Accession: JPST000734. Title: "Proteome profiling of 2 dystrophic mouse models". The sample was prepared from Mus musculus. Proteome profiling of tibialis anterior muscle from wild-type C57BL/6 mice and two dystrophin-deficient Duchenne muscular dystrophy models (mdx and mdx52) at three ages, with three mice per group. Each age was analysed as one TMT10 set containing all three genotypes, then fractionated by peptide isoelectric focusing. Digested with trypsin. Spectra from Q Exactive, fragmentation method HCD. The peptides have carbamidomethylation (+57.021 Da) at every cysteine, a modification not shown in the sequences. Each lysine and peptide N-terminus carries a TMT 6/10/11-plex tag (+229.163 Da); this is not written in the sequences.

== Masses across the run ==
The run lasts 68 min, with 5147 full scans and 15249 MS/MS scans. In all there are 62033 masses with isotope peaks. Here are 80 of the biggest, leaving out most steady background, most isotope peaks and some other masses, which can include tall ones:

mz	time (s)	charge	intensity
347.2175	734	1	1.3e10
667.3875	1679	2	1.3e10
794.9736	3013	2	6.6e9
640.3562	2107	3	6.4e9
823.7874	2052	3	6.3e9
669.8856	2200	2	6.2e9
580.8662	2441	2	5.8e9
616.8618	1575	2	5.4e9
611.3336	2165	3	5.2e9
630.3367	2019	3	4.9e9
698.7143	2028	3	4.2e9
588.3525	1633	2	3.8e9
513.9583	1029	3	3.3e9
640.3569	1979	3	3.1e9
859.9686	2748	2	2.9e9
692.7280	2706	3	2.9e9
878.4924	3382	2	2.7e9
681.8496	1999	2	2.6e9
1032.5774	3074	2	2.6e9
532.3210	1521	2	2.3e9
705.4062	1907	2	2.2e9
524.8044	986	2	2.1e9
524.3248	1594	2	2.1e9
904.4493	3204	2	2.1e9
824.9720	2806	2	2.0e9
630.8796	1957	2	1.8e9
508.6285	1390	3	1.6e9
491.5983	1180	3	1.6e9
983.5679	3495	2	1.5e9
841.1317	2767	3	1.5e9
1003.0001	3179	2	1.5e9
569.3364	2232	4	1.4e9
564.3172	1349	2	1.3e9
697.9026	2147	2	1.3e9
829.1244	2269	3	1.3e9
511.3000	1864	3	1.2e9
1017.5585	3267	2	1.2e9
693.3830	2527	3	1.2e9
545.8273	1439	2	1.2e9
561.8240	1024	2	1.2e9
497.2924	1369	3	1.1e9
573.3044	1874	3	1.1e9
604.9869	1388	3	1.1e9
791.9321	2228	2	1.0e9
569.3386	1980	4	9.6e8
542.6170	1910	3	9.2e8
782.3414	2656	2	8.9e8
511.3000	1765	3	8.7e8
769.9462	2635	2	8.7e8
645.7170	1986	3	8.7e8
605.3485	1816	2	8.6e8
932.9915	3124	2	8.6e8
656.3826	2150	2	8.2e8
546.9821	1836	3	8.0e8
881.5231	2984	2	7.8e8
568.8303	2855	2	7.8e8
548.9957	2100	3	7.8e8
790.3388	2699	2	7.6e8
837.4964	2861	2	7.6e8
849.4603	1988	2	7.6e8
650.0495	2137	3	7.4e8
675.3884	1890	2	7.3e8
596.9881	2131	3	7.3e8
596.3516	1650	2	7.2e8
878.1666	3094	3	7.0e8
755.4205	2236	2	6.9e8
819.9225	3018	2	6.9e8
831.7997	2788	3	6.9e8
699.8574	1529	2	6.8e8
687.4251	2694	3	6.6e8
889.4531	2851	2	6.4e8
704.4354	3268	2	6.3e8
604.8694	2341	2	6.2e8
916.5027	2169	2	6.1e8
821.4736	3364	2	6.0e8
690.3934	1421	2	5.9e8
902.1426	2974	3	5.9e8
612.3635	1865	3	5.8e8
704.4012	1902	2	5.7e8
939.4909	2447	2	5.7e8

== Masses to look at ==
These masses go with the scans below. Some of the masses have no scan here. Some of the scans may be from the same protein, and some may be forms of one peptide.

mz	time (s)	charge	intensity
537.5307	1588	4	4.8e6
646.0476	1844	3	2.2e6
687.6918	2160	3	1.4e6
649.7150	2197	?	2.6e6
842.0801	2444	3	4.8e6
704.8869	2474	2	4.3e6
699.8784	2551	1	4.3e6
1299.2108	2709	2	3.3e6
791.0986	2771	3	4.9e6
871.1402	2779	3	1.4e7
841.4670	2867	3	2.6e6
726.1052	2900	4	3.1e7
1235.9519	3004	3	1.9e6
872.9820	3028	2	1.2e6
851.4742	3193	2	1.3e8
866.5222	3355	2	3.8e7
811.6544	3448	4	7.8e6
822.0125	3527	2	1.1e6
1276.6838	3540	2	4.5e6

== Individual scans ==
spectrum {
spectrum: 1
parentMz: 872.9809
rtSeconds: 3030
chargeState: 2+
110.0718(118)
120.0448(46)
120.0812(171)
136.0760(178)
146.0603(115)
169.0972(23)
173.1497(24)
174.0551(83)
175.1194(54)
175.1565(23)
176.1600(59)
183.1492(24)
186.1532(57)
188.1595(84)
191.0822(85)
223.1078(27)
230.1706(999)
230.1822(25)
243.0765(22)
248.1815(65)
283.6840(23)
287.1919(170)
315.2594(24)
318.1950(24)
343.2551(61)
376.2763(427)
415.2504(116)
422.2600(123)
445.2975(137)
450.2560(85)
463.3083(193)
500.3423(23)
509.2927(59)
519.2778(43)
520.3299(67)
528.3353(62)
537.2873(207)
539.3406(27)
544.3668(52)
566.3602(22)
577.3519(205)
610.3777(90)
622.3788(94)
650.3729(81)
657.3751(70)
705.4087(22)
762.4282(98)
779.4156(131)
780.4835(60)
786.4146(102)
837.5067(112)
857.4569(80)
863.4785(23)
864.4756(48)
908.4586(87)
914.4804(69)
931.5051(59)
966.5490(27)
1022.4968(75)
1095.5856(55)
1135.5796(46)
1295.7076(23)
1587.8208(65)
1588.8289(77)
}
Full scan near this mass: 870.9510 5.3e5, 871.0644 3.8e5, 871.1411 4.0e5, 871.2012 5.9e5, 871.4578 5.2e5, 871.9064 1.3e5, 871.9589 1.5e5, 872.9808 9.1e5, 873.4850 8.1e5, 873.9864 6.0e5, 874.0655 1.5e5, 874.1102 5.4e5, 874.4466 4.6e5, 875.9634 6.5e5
Putative IDs:
#1 GYSIEEGGLFSK (confidence 99%)
Source protein: AFG1-like ATPase (Afg1l, Q3V384)
Assignments:
- imm F, 120.0812
- imm Y, 136.0760
- tag ion, 230.1706
- b1, 287.1919
- y1, 376.2763
- a2, 422.2600
- y2-H2O, 445.2975
- b2, 450.2560
- y2, 463.3083
- a3, 509.2927
- b3-H2O, 519.2778
- b3, 537.2873
- y3, 610.3777
- a4, 622.3788
- b4, 650.3729
- b5, 779.4156
- y5, 780.4835
- y6, 837.5067
- p-NH3^2, 864.4756
- b6, 908.4586
- y7, 966.5490
- b8, 1022.4968
- y8, 1095.5856
- b9, 1135.5796
- y10, 1295.7076

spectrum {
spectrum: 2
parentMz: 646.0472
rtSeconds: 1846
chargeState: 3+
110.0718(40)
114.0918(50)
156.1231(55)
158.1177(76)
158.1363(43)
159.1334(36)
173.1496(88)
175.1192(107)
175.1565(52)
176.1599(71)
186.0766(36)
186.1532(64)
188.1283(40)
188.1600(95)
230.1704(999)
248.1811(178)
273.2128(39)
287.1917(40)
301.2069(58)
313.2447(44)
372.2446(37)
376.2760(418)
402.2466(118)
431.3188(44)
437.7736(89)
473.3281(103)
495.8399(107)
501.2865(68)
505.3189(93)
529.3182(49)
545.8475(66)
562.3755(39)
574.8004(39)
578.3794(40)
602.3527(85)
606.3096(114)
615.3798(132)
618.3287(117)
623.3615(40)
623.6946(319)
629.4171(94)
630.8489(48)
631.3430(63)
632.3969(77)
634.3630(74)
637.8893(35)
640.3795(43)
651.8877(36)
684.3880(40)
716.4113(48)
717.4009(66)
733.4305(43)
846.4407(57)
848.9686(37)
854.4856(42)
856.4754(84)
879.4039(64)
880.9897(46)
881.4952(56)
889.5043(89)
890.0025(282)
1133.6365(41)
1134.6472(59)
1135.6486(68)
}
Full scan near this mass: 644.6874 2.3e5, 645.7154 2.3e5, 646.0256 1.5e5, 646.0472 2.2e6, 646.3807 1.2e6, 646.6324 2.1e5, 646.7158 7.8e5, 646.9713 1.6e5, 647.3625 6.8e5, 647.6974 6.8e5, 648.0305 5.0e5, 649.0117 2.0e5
Putative IDs:
#1 GTTEVEKVEEK (confidence 99%)
Source protein: Chromodomain-helicase-DNA-binding protein 4 (Chd4, Q6PDQ2)
Assignments:
- tag ion, 230.1704
- b1, 287.1917
- y1, 376.2760
- y2, 505.3189
- y5^2, 545.8475
- b7^2, 602.3527
- b4, 618.3287
- y3, 634.3630
- b8^2, 651.8877
- b9^2, 716.4113
- b5, 717.4009
- y4, 733.4305
- b6, 846.4407

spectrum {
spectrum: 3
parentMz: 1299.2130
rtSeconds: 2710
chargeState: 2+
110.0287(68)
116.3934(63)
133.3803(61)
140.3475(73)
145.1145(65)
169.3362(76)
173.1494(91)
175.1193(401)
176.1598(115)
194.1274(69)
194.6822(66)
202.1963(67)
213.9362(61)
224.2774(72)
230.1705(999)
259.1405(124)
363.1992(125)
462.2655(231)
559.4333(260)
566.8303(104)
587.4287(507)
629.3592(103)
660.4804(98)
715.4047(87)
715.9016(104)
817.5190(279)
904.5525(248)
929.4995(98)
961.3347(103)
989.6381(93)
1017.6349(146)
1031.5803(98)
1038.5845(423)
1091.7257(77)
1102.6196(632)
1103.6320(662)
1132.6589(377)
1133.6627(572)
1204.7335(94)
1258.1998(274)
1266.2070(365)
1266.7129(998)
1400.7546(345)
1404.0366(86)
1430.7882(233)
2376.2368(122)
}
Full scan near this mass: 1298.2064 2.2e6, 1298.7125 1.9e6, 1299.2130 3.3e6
Putative IDs:
#1 KTESIDVM(ox)DAVGSNIVVSTR selected as M+2 (confidence 99%)
Source protein: NADH-ubiquinone oxidoreductase 75 kDa subunit, mitochondrial (Ndufs1, Q91VD9)
Assignments:
- y1, 175.1193
- tag ion, 230.1705
- y2-NH3, 259.1405
- y3, 363.1992
- y4, 462.2655
- a1, 559.4333
- b1, 587.4287
- a2, 660.4804
- b3, 817.5190
- b4, 904.5525
- a5, 989.6381
- b5, 1017.6349
- y10, 1031.5803
- y11, 1102.6196
- y11 M+1, 1103.6320
- b6, 1132.6589
- b6 M+1, 1133.6627
- p-CH4SO^2, 1266.2070
- p-CH4SO^2 M+1, 1266.7129

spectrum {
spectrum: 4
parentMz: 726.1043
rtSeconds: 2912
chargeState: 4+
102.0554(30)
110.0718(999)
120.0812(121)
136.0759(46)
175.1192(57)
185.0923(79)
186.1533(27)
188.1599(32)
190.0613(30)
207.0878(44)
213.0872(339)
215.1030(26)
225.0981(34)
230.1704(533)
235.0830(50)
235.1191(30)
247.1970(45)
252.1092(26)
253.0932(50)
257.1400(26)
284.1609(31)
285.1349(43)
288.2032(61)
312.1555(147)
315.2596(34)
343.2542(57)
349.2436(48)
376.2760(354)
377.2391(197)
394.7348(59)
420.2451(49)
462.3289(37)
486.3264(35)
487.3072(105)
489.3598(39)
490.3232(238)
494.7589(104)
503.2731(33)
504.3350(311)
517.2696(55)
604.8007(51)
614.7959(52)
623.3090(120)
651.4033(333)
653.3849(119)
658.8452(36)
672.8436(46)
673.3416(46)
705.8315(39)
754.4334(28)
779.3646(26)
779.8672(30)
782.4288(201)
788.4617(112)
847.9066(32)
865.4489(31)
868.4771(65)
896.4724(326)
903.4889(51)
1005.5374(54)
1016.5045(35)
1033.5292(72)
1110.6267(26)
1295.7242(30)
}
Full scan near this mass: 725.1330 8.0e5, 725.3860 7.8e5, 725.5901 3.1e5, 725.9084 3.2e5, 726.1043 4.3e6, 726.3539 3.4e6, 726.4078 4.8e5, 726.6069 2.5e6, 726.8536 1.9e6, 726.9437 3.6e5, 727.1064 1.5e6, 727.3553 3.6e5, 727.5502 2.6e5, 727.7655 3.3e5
Putative IDs:
#1 FIYENHPDVFSDSSMDHFQK (confidence 99%)
Source protein: Myozenin-1 (Myoz1, Q9JK37)
Assignments:
- imm E, 102.0554
- imm H, 110.0718
- imm F, 120.0812
- imm Y, 136.0759
- internal PD-CO, 185.0923
- internal PD, 213.0872
- internal DV, 215.1030
- internal DH-CO, 225.0981
- tag ion, 230.1704
- internal HP, 235.1191
- internal NH, 252.1092
- internal DH, 253.0932
- internal HF-CO, 257.1400
- internal HF, 285.1349
- internal PDV, 312.1555
- a1, 349.2436
- y1, 376.2760
- b1, 377.2391
- y4^2, 394.7348
- a2, 462.3289
- y2-H2O, 486.3264
- y2-NH3, 487.3072
- b2, 490.3232
- y2, 504.3350
- b6^2, 517.2696
- y8^2, 604.8007
- b8-NH3^2, 614.7959
- b8^2, 623.3090
- y3, 651.4033
- b3, 653.3849
- b9^2, 672.8436
- b9^2 M+1, 673.3416
- y10^2, 705.8315
- a4, 754.4334
- y11^2, 779.3646
- y11^2 M+1, 779.8672
- b4, 782.4288
- y4, 788.4617
- a5, 868.4771
- b5, 896.4724
- y5, 903.4889
- a6, 1005.5374
- b6-NH3, 1016.5045
- b6, 1033.5292

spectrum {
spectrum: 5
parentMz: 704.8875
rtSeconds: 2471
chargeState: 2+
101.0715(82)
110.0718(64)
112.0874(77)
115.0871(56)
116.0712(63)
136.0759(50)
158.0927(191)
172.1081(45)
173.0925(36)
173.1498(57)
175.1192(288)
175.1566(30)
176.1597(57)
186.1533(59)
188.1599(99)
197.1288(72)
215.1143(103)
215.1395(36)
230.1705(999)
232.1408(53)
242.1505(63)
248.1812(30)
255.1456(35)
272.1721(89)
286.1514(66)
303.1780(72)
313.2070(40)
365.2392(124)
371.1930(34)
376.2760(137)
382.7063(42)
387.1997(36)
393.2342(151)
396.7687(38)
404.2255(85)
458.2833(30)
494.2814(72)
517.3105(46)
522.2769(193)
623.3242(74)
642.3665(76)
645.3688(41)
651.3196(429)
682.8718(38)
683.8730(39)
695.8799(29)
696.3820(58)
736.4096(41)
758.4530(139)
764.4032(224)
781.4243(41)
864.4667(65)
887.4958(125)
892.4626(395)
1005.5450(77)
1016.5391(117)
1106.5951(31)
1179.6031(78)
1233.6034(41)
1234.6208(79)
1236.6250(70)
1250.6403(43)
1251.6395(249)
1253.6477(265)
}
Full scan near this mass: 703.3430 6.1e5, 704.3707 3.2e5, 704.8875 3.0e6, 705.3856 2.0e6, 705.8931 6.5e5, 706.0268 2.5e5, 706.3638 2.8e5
Putative IDs:
#1 YEELQITAGR (confidence 99%)
Source protein: Keratin, type II cytoskeletal 1 (KRT1, P04264, Homo sapiens) (or a close relative), a common contaminant
Assignments:
- imm Q, 101.0715
- imm R-NH3, 112.0874
- imm Y, 136.0759
- y1-NH3, 158.0927
- internal TA, 173.0925
- y1, 175.1192
- internal IT-H2O, 197.1288
- y2-NH3, 215.1143
- internal IT, 215.1395
- tag ion, 230.1705
- y2, 232.1408
- internal LQ, 242.1505
- y3-NH3, 286.1514
- y3, 303.1780
- a1, 365.2392
- internal ELQ, 371.1930
- y4-NH3, 387.1997
- b1, 393.2342
- y4, 404.2255
- a2, 494.2814
- y5, 517.3105
- b2, 522.2769
- a3, 623.3242
- y6, 645.3688
- b3, 651.3196
- p-H2O^2, 695.8799
- a4, 736.4096
- y7, 758.4530
- b4, 764.4032
- a5, 864.4667
- y8, 887.4958
- b5, 892.4626
- b6, 1005.5450
- y9, 1016.5391
- b7, 1106.5951

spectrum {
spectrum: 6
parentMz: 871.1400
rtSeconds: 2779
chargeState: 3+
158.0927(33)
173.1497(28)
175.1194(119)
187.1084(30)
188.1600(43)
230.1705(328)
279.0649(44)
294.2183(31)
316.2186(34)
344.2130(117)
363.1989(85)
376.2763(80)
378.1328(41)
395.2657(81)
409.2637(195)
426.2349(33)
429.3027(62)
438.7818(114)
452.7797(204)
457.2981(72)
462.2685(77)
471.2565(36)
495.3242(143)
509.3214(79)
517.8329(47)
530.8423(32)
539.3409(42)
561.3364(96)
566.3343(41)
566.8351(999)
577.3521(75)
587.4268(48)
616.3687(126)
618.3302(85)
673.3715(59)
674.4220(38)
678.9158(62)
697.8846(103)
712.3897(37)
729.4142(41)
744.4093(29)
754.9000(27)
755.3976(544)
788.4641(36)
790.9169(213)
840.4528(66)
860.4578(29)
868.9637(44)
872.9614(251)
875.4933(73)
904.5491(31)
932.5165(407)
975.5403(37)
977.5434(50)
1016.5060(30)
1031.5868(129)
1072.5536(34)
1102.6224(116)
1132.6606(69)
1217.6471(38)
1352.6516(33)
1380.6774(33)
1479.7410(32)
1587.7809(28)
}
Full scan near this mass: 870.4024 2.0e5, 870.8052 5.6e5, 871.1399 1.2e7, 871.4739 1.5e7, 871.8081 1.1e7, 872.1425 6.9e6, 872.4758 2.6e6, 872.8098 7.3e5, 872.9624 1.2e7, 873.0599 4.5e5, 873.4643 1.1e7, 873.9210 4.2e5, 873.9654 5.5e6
Putative IDs:
#1 KTESIDVM(diox)DAVGSNIVVSTR (confidence 90%)
Source protein: NADH-ubiquinone oxidoreductase 75 kDa subunit, mitochondrial (Ndufs1, Q91VD9)
Assignments:
- y1-NH3, 158.0927
- y1, 175.1194
- internal VS, 187.1084
- tag ion, 230.1705
- internal M(diox)D, 279.0649
- b1^2, 294.2183
- y3, 363.1989
- internal DVM(diox), 378.1328
- b3^2, 409.2637
- b4^2, 452.7797
- y4, 462.2685
- b5^2, 509.3214
- y5, 561.3364
- b6^2, 566.8351
- b1, 587.4268
- b7^2, 616.3687
- y6, 674.4220
- b8^2, 697.8846
- b9^2, 755.3976
- y7, 788.4641
- b10^2, 790.9169
- b11^2, 840.4528
- b12^2, 868.9637
- y8, 875.4933
- b4, 904.5491
- y9, 932.5165
- y10, 1031.5868
- y11, 1102.6224
- b6, 1132.6606
- y12, 1217.6471
- y13, 1380.6774
- y14, 1479.7410

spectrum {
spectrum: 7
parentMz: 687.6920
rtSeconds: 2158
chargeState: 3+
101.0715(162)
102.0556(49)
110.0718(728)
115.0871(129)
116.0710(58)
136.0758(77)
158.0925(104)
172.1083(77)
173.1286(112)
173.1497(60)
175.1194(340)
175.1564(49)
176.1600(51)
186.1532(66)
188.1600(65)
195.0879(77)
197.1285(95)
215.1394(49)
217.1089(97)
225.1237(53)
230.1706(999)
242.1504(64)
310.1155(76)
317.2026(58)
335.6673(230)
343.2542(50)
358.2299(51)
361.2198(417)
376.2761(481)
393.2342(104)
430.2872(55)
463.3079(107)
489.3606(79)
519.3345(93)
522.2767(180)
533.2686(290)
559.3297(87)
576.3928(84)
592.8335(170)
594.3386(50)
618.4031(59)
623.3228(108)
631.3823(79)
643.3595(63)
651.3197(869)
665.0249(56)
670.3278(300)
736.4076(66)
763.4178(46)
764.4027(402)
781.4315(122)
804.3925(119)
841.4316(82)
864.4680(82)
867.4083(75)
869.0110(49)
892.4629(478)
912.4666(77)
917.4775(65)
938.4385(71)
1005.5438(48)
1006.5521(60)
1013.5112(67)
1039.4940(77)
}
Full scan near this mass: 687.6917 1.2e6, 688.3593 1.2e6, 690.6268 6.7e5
Putative IDs:
#1 YEELQITAGRHGDSVR selected as M+1 (confidence 90%)
Source protein: Keratin, type II cytoskeletal 1 (KRT1, P04264, Homo sapiens) (or a close relative), a common contaminant
Assignments:
- imm Q, 101.0715
- imm E, 102.0556
- imm H, 110.0718
- imm Y, 136.0758
- y1-NH3, 158.0925
- y3-H2O^2, 172.1083
- y1, 175.1194
- internal HG, 195.0879
- internal IT-H2O, 197.1285
- internal IT, 215.1394
- tag ion, 230.1706
- internal LQ, 242.1504
- internal HGD, 310.1155
- y6^2, 335.6673
- y3, 361.2198
- b1, 393.2342
- b2, 522.2767
- y5, 533.2686
- a3, 623.3228
- b3, 651.3197
- y6, 670.3278
- a4, 736.4076
- b4, 764.4027
- b13-H2O^2, 841.4316
- a5, 864.4680
- b5, 892.4629
- b6, 1005.5438
- b6 M+1, 1006.5521

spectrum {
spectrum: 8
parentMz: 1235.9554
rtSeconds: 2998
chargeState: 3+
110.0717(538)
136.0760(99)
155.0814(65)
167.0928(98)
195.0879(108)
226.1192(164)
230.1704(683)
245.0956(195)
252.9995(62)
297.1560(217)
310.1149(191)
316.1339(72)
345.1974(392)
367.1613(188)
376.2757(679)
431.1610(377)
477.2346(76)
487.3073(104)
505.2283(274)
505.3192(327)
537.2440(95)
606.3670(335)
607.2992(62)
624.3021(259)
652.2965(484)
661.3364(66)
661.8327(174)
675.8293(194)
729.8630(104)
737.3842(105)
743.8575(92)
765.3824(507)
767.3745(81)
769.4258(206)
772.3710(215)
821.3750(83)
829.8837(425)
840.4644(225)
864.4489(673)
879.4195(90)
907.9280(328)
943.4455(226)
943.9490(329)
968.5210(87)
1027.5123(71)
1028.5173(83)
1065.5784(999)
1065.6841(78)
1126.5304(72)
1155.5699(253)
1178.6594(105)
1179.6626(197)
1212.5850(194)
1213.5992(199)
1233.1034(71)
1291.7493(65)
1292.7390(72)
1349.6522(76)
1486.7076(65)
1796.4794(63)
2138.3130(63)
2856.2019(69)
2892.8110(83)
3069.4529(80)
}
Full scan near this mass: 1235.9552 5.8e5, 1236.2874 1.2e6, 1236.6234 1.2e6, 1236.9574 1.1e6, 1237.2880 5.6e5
Putative IDs:
#1 DCFIVYQGHHGDVGAPM(ox)ADVILPGAAYTEK (confidence 99%)
Source protein: NADH-ubiquinone oxidoreductase 75 kDa subunit, mitochondrial (Ndufs1, Q91VD9)
Assignments:
- imm H, 110.0717
- imm Y, 136.0760
- internal PG, 155.0814
- internal GH-CO, 167.0928
- internal GH, 195.0879
- internal GAP, 226.1192
- tag ion, 230.1704
- internal PM(ox), 245.0956
- internal PGAA, 297.1560
- internal HGD, 310.1149
- internal APM(ox), 316.1339
- b1, 345.1974
- y1, 376.2757
- internal PM(ox)AD, 431.1610
- a2, 477.2346
- y2-H2O, 487.3073
- b2, 505.2283
- y2, 505.3192
- y3, 606.3670
- a3, 624.3021
- b3, 652.2965
- a4, 737.3842
- b10^2, 743.8575
- b4, 765.3824
- y4, 769.4258
- b11^2, 772.3710
- b12-NH3^2, 821.3750
- b12^2, 829.8837
- y5, 840.4644
- b5, 864.4489
- b13^2, 879.4195
- b14^2, 907.9280
- b15^2, 943.4455
- b15^2 M+1, 943.9490
- y7, 968.5210
- b6, 1027.5123
- b6 M+1, 1028.5173
- y8, 1065.5784
- b7, 1155.5699
- y9, 1178.6594
- b8, 1212.5850
- y10, 1291.7493
- b9, 1349.6522
- b10, 1486.7076

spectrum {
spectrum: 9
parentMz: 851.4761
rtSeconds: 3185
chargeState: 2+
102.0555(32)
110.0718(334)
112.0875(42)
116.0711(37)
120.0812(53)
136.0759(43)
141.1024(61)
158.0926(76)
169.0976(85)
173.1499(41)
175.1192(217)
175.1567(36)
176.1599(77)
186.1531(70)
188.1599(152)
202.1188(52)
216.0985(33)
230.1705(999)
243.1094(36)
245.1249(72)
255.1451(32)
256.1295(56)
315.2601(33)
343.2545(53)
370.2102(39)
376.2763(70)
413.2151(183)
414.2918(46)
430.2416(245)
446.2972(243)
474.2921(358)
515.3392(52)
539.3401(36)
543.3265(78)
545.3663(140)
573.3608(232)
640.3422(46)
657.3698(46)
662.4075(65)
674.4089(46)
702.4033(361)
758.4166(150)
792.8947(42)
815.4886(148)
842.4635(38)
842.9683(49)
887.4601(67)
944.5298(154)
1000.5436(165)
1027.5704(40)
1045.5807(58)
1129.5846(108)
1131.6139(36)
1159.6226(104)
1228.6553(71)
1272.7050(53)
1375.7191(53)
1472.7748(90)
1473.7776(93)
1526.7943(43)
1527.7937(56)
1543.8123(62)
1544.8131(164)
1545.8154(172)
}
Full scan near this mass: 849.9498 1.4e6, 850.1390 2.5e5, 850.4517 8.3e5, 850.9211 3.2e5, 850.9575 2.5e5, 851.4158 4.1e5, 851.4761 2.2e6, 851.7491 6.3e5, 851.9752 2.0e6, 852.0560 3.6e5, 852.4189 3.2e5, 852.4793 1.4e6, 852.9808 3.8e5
Putative IDs:
#1 PFVELETNLPASR (confidence 99%)
Source protein: D-dopachrome decarboxylase (Ddt, O35215)
Assignments:
- imm E, 102.0555
- imm R-NH3, 112.0875
- imm F, 120.0812
- internal PA-CO, 141.1024
- y1-NH3, 158.0926
- internal PA, 169.0976
- y1, 175.1192
- internal TN, 216.0985
- tag ion, 230.1705
- y2-NH3, 245.1249
- internal PAS, 256.1295
- y4-NH3, 413.2151
- y4, 430.2416
- a2, 446.2972
- b2, 474.2921
- y5, 543.3265
- a3, 545.3663
- b3, 573.3608
- y6-NH3, 640.3422
- y6, 657.3698
- a4, 674.4089
- b4, 702.4033
- y7, 758.4166
- b5, 815.4886
- p-H2O^2, 842.4635
- p-NH3^2, 842.9683
- y8, 887.4601
- b6, 944.5298
- y9, 1000.5436
- b7-H2O, 1027.5704
- b7, 1045.5807
- y10, 1129.5846
- b8, 1159.6226
- y11, 1228.6553
- b9, 1272.7050
- y12, 1375.7191

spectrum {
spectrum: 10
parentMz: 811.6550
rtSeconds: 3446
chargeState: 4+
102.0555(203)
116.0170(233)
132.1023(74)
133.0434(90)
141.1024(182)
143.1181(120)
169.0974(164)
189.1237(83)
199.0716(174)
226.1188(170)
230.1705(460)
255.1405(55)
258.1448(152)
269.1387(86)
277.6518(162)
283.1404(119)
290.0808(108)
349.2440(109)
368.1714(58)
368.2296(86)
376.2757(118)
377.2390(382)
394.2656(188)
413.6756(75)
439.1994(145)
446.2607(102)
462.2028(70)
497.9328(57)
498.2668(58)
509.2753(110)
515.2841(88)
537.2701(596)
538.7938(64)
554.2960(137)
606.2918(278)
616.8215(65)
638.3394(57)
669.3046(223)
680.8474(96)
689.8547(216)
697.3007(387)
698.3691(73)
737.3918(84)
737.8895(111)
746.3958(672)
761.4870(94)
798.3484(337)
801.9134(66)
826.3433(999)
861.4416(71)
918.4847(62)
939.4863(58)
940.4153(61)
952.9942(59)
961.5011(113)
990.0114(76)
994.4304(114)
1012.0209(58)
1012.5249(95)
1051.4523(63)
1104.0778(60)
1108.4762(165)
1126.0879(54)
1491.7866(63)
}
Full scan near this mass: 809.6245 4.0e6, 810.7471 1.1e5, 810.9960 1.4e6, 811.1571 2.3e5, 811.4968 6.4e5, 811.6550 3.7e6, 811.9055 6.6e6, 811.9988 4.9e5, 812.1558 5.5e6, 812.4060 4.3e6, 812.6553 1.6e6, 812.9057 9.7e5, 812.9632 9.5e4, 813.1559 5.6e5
Putative IDs: no reliable match

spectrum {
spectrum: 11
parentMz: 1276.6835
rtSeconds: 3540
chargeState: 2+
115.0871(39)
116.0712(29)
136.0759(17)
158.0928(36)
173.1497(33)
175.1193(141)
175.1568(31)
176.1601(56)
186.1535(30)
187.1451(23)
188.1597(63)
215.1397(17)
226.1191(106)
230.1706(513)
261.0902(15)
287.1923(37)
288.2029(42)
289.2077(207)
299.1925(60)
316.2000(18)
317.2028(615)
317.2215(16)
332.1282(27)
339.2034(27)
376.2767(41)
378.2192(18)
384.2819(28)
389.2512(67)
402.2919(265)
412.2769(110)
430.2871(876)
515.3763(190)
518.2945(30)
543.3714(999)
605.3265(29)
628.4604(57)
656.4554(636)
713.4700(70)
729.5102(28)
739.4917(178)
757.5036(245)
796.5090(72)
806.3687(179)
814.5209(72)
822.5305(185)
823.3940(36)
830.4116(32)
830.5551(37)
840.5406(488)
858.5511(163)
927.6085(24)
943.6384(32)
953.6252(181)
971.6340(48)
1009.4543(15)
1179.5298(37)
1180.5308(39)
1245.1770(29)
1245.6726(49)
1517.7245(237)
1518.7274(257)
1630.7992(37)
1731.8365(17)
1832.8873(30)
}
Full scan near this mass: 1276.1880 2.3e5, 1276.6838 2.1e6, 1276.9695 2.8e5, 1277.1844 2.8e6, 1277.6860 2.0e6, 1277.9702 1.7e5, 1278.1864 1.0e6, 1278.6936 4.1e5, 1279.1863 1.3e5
Putative IDs:
#1 SLLLTTIPQIGSM(ox)EW(diox)SETLR (confidence 80%)
#2 SLLLTTIP(ox)QIGSMEW(diox)SETLR (confidence 10%)
Too few site-determining ions to place the modification firmly.
Source protein: S-methyl-5'-thioadenosine phosphorylase (Mtap, Q9CQ65)
Assignments (first sequence):
- y1-NH3, 158.0928
- y1, 175.1193
- internal LT-CO, 187.1451
- internal LT, 215.1397
- internal PQ, 226.1191
- tag ion, 230.1706
- y2, 288.2029
- a1, 289.2077
- b1, 317.2028
- internal IPQ, 339.2034
- y3, 389.2512
- a2, 402.2919
- b2-H2O, 412.2769
- b2, 430.2871
- a3, 515.3763
- y4, 518.2945
- b3, 543.3714
- y5, 605.3265
- a4, 628.4604
- b4, 656.4554
- a5, 729.5102
- b5-H2O, 739.4917
- b5, 757.5036
- y6-NH3, 806.3687
- y6, 823.3940
- a6, 830.5551
- b6-H2O, 840.5406
- b6, 858.5511
- a7, 943.6384
- b7-H2O, 953.6252
- b7, 971.6340
- y10-CH4SO, 1179.5298
- y10-CH4SO M+1, 1180.5308
- y13-CH4SO, 1517.7245
- y13-CH4SO M+1, 1518.7274
- y14-CH4SO, 1630.7992

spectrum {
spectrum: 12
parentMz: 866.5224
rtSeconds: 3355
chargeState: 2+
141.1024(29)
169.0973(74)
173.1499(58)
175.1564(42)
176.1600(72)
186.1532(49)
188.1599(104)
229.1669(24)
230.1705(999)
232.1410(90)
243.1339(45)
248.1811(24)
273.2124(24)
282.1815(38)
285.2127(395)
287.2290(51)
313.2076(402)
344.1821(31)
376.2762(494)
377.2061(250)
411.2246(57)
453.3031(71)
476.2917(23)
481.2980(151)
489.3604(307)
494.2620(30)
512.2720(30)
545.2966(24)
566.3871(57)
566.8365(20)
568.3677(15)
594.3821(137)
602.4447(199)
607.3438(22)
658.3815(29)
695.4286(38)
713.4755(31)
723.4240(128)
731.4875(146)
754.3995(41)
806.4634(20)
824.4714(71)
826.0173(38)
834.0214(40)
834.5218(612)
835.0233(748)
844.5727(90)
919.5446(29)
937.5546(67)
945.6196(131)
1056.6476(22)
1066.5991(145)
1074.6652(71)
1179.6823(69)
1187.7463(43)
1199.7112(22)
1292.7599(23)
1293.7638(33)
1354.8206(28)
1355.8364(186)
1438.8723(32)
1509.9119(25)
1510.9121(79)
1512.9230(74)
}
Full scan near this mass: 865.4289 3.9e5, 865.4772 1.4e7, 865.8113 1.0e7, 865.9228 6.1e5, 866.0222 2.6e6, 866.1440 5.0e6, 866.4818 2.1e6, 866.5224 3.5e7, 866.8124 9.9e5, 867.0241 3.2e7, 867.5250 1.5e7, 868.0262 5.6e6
Putative IDs:
#1 M(ox)PALETLEILK (confidence 99%)
Source protein: Pyruvate dehydrogenase phosphatase regulatory subunit, mitochondrial (Pdpr, Q7TSQ8)
Assignments:
- tag ion, 230.1705
- internal PAL, 282.1815
- internal LET, 344.1821
- y1, 376.2762
- b1, 377.2061
- internal PALE, 411.2246
- b3-CH4SO, 481.2980
- y2, 489.3604
- internal PALET, 512.2720
- b3, 545.2966
- y8^2, 594.3821
- y3, 602.4447
- b4, 658.3815
- y4-H2O, 713.4755
- b5-CH4SO, 723.4240
- y4, 731.4875
- b6-CH4SO, 824.4714
- p-CH4SO^2, 834.5218
- p-CH4SO^2 M+1, 835.0233
- y5, 844.5727
- b7-CH4SO, 937.5546
- y6, 945.6196
- y7-H2O, 1056.6476
- b8-CH4SO, 1066.5991
- y7, 1074.6652
- b9-CH4SO, 1179.6823
- y8, 1187.7463
- b10-CH4SO, 1292.7599
- b10-CH4SO M+1, 1293.7638
- y10, 1355.8364

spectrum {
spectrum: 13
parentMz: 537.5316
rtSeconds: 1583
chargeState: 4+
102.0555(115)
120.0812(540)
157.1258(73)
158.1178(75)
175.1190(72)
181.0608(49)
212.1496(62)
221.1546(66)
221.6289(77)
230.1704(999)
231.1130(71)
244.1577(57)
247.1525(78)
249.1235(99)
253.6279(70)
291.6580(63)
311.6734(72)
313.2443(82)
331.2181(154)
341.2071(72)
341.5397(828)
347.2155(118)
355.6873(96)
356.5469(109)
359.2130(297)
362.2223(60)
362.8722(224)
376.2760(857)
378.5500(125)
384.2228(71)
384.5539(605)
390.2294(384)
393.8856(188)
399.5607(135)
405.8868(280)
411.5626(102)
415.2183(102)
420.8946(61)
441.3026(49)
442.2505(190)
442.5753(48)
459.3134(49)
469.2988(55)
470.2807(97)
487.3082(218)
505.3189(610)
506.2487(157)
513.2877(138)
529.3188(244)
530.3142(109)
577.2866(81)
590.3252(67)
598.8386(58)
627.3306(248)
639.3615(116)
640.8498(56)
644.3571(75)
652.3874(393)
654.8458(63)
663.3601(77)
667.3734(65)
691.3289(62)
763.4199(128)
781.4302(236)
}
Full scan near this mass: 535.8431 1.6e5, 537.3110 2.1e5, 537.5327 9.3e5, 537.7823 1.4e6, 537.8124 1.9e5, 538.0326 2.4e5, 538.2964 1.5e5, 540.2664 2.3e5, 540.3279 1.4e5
Putative IDs: no confident match

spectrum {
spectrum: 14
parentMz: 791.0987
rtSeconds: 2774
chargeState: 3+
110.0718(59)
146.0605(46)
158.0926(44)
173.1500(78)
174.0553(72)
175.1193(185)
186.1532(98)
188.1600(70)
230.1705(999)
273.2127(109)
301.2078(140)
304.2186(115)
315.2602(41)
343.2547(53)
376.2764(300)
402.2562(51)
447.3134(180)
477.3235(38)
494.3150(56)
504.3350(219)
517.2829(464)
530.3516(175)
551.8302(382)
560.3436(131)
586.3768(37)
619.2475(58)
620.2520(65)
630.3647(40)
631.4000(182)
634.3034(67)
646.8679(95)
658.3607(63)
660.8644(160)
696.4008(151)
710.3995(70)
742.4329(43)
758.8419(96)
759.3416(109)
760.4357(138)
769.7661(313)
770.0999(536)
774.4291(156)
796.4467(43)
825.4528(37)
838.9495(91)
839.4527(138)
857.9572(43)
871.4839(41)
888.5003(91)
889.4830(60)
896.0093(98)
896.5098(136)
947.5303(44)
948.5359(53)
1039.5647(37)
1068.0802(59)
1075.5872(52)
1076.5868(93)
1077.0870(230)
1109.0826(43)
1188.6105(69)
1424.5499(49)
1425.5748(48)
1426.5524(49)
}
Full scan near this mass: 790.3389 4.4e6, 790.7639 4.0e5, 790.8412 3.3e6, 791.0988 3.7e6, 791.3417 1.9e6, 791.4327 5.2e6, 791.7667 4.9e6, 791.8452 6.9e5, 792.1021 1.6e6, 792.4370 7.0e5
Putative IDs:
#1 ATDLKDW(diox)VQETM(ox)AK (confidence 90%)
Source protein: Haptoglobin (Hp, Q61646)
Assignments:
- tag ion, 230.1705
- a1, 273.2127
- b1, 301.2078
- y1, 376.2764
- b2, 402.2562
- y2, 447.3134
- b5^2, 494.3150
- b3, 517.2829
- y3-CH4SO, 530.3516
- b6^2, 551.8302
- internal DLK, 586.3768
- b4, 630.3647
- y4-CH4SO, 631.4000
- b7^2, 660.8644
- b8^2, 710.3995
- p-CH4SO^3, 769.7661
- p-CH4SO^3 M+1, 770.0999
- b9^2, 774.4291
- b10^2, 838.9495
- b10^2 M+1, 839.4527
- y6-CH4SO, 888.5003

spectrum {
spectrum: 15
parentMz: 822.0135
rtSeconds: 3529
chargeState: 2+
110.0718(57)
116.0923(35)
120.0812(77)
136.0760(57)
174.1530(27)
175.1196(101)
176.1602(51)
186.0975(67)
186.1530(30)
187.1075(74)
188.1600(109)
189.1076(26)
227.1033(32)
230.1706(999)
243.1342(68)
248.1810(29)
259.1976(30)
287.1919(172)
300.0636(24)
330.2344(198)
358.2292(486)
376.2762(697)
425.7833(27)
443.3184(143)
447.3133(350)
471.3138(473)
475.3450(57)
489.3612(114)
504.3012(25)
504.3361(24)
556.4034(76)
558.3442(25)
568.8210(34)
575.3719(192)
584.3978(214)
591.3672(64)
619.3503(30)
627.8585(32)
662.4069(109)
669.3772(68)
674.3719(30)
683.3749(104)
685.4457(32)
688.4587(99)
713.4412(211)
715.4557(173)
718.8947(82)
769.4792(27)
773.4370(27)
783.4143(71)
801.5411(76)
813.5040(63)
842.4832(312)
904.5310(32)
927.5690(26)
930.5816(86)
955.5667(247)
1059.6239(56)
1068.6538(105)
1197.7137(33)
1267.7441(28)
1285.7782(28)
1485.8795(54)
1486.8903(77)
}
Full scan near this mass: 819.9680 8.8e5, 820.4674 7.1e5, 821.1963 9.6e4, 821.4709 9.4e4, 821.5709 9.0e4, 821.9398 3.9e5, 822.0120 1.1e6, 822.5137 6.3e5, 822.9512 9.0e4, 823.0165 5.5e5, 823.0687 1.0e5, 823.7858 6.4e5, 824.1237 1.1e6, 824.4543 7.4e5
Putative IDs:
#1 GALIEELLQAK (confidence 99%)
Source protein: Cingulin-like protein 1 (Cgnl1, Q6AW69)
Assignments:
- tag ion, 230.1706
- internal IE, 243.1342
- a1, 259.1976
- b1, 287.1919
- a2, 330.2344
- b2, 358.2292
- y1, 376.2762
- a3, 443.3184
- y2, 447.3133
- b3, 471.3138
- a4, 556.4034
- y3-NH3, 558.3442
- y3, 575.3719
- b4, 584.3978
- a5, 685.4457
- y4, 688.4587
- b5, 713.4412
- y5, 801.5411
- p-NH3^2, 813.5040
- b6, 842.4832
- a7, 927.5690
- y6, 930.5816
- b7, 955.5667
- y7, 1059.6239
- b8, 1068.6538
- b10, 1267.7441

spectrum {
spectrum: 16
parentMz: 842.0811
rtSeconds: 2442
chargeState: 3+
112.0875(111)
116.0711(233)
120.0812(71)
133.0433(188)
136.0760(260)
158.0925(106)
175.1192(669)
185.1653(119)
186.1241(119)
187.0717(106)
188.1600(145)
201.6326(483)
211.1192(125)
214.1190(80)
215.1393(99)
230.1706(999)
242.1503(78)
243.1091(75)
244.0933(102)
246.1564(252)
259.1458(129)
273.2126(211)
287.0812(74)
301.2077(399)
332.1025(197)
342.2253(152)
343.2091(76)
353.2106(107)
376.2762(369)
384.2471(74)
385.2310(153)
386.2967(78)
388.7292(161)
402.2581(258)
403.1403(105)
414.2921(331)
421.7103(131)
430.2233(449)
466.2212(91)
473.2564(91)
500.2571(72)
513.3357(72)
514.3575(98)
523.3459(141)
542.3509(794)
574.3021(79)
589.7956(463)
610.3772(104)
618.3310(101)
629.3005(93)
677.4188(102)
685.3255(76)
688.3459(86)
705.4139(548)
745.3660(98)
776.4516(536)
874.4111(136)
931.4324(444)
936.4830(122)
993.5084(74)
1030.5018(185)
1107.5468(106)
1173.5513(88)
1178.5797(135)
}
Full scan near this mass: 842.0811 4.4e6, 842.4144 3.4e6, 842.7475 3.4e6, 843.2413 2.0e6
Putative IDs:
#1 ALQYACGNALVCDNVEDARR (confidence 99%)
Source protein: Structural maintenance of chromosomes protein 1A (Smc1a, Q9CU62)
Assignments:
- imm R-NH3, 112.0875
- imm C(cam), 133.0433
- imm Y, 136.0760
- y1-NH3, 158.0925
- y1, 175.1192
- internal NV-CO, 186.1241
- internal DA, 187.0717
- y3^2, 201.6326
- internal NV, 214.1190
- tag ion, 230.1706
- internal LQ, 242.1503
- internal GNA, 243.1091
- y4^2, 259.1458
- a1, 273.2126
- b1, 301.2077
- internal CGN, 332.1025
- y3-H2O, 384.2471
- y3-NH3, 385.2310
- a2, 386.2967
- y3, 402.2581
- internal ACGN, 403.1403
- b2, 414.2921
- y7-NH3^2, 421.7103
- y7^2, 430.2233
- y4-NH3, 500.2571
- a3, 514.3575
- b3, 542.3509
- y5-NH3, 629.3005
- a4, 677.4188
- b4, 705.4139
- b5, 776.4516
- b6, 936.4830
- b7, 993.5084
- b8, 1107.5468
- b9, 1178.5797

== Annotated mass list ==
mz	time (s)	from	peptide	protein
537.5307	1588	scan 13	no label	-
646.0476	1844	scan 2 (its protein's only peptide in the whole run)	GTTEVEKVEEK	Chd4 (rests on one peptide)
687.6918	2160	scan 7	YEELQITAGRHGDSVR selected as M+1	KRT1 of Homo sapiens (or a close relative), a contaminant
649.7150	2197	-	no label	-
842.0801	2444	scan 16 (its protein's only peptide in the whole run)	ALQYACGNALVCDNVEDARR	Smc1a (rests on one peptide)
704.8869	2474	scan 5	YEELQITAGR	KRT1 of Homo sapiens (or a close relative), a contaminant
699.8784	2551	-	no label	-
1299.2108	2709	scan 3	KTESIDVM(ox)DAVGSNIVVSTR selected as M+2	Ndufs1
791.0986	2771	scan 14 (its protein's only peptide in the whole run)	ATDLKDW(diox)VQETM(ox)AK	Hp (rests on one peptide)
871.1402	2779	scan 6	KTESIDVM(diox)DAVGSNIVVSTR	Ndufs1
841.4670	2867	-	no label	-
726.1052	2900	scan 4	FIYENHPDVFSDSSMDHFQK	Myoz1
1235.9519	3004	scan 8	DCFIVYQGHHGDVGAPM(ox)ADVILPGAAYTEK	Ndufs1
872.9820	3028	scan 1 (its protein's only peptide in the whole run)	GYSIEEGGLFSK	Afg1l (rests on one peptide)
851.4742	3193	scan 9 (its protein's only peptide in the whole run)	PFVELETNLPASR	Ddt (rests on one peptide)
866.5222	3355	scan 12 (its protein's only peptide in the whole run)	M(ox)PALETLEILK	Pdpr (rests on one peptide)
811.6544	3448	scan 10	no label	-
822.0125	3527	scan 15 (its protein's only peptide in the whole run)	GALIEELLQAK	Cgnl1 (rests on one peptide)
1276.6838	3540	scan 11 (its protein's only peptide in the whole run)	SLLLTTIPQIGSM(ox)EW(diox)SETLR (site uncertain)	Mtap (rests on one peptide)

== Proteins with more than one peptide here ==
- Scans 3, 6 and 8: 2 peptides of NADH-ubiquinone oxidoreductase 75 kDa subunit, mitochondrial (Ndufs1, Q91VD9). These scans cover residues 247-266 and 563-592 of its 727 residues.
- Scans 5 and 7: 2 peptides of Keratin, type II cytoskeletal 1 (KRT1, P04264, Homo sapiens), a common contaminant. These scans cover residues 377-392 of its 644 residues.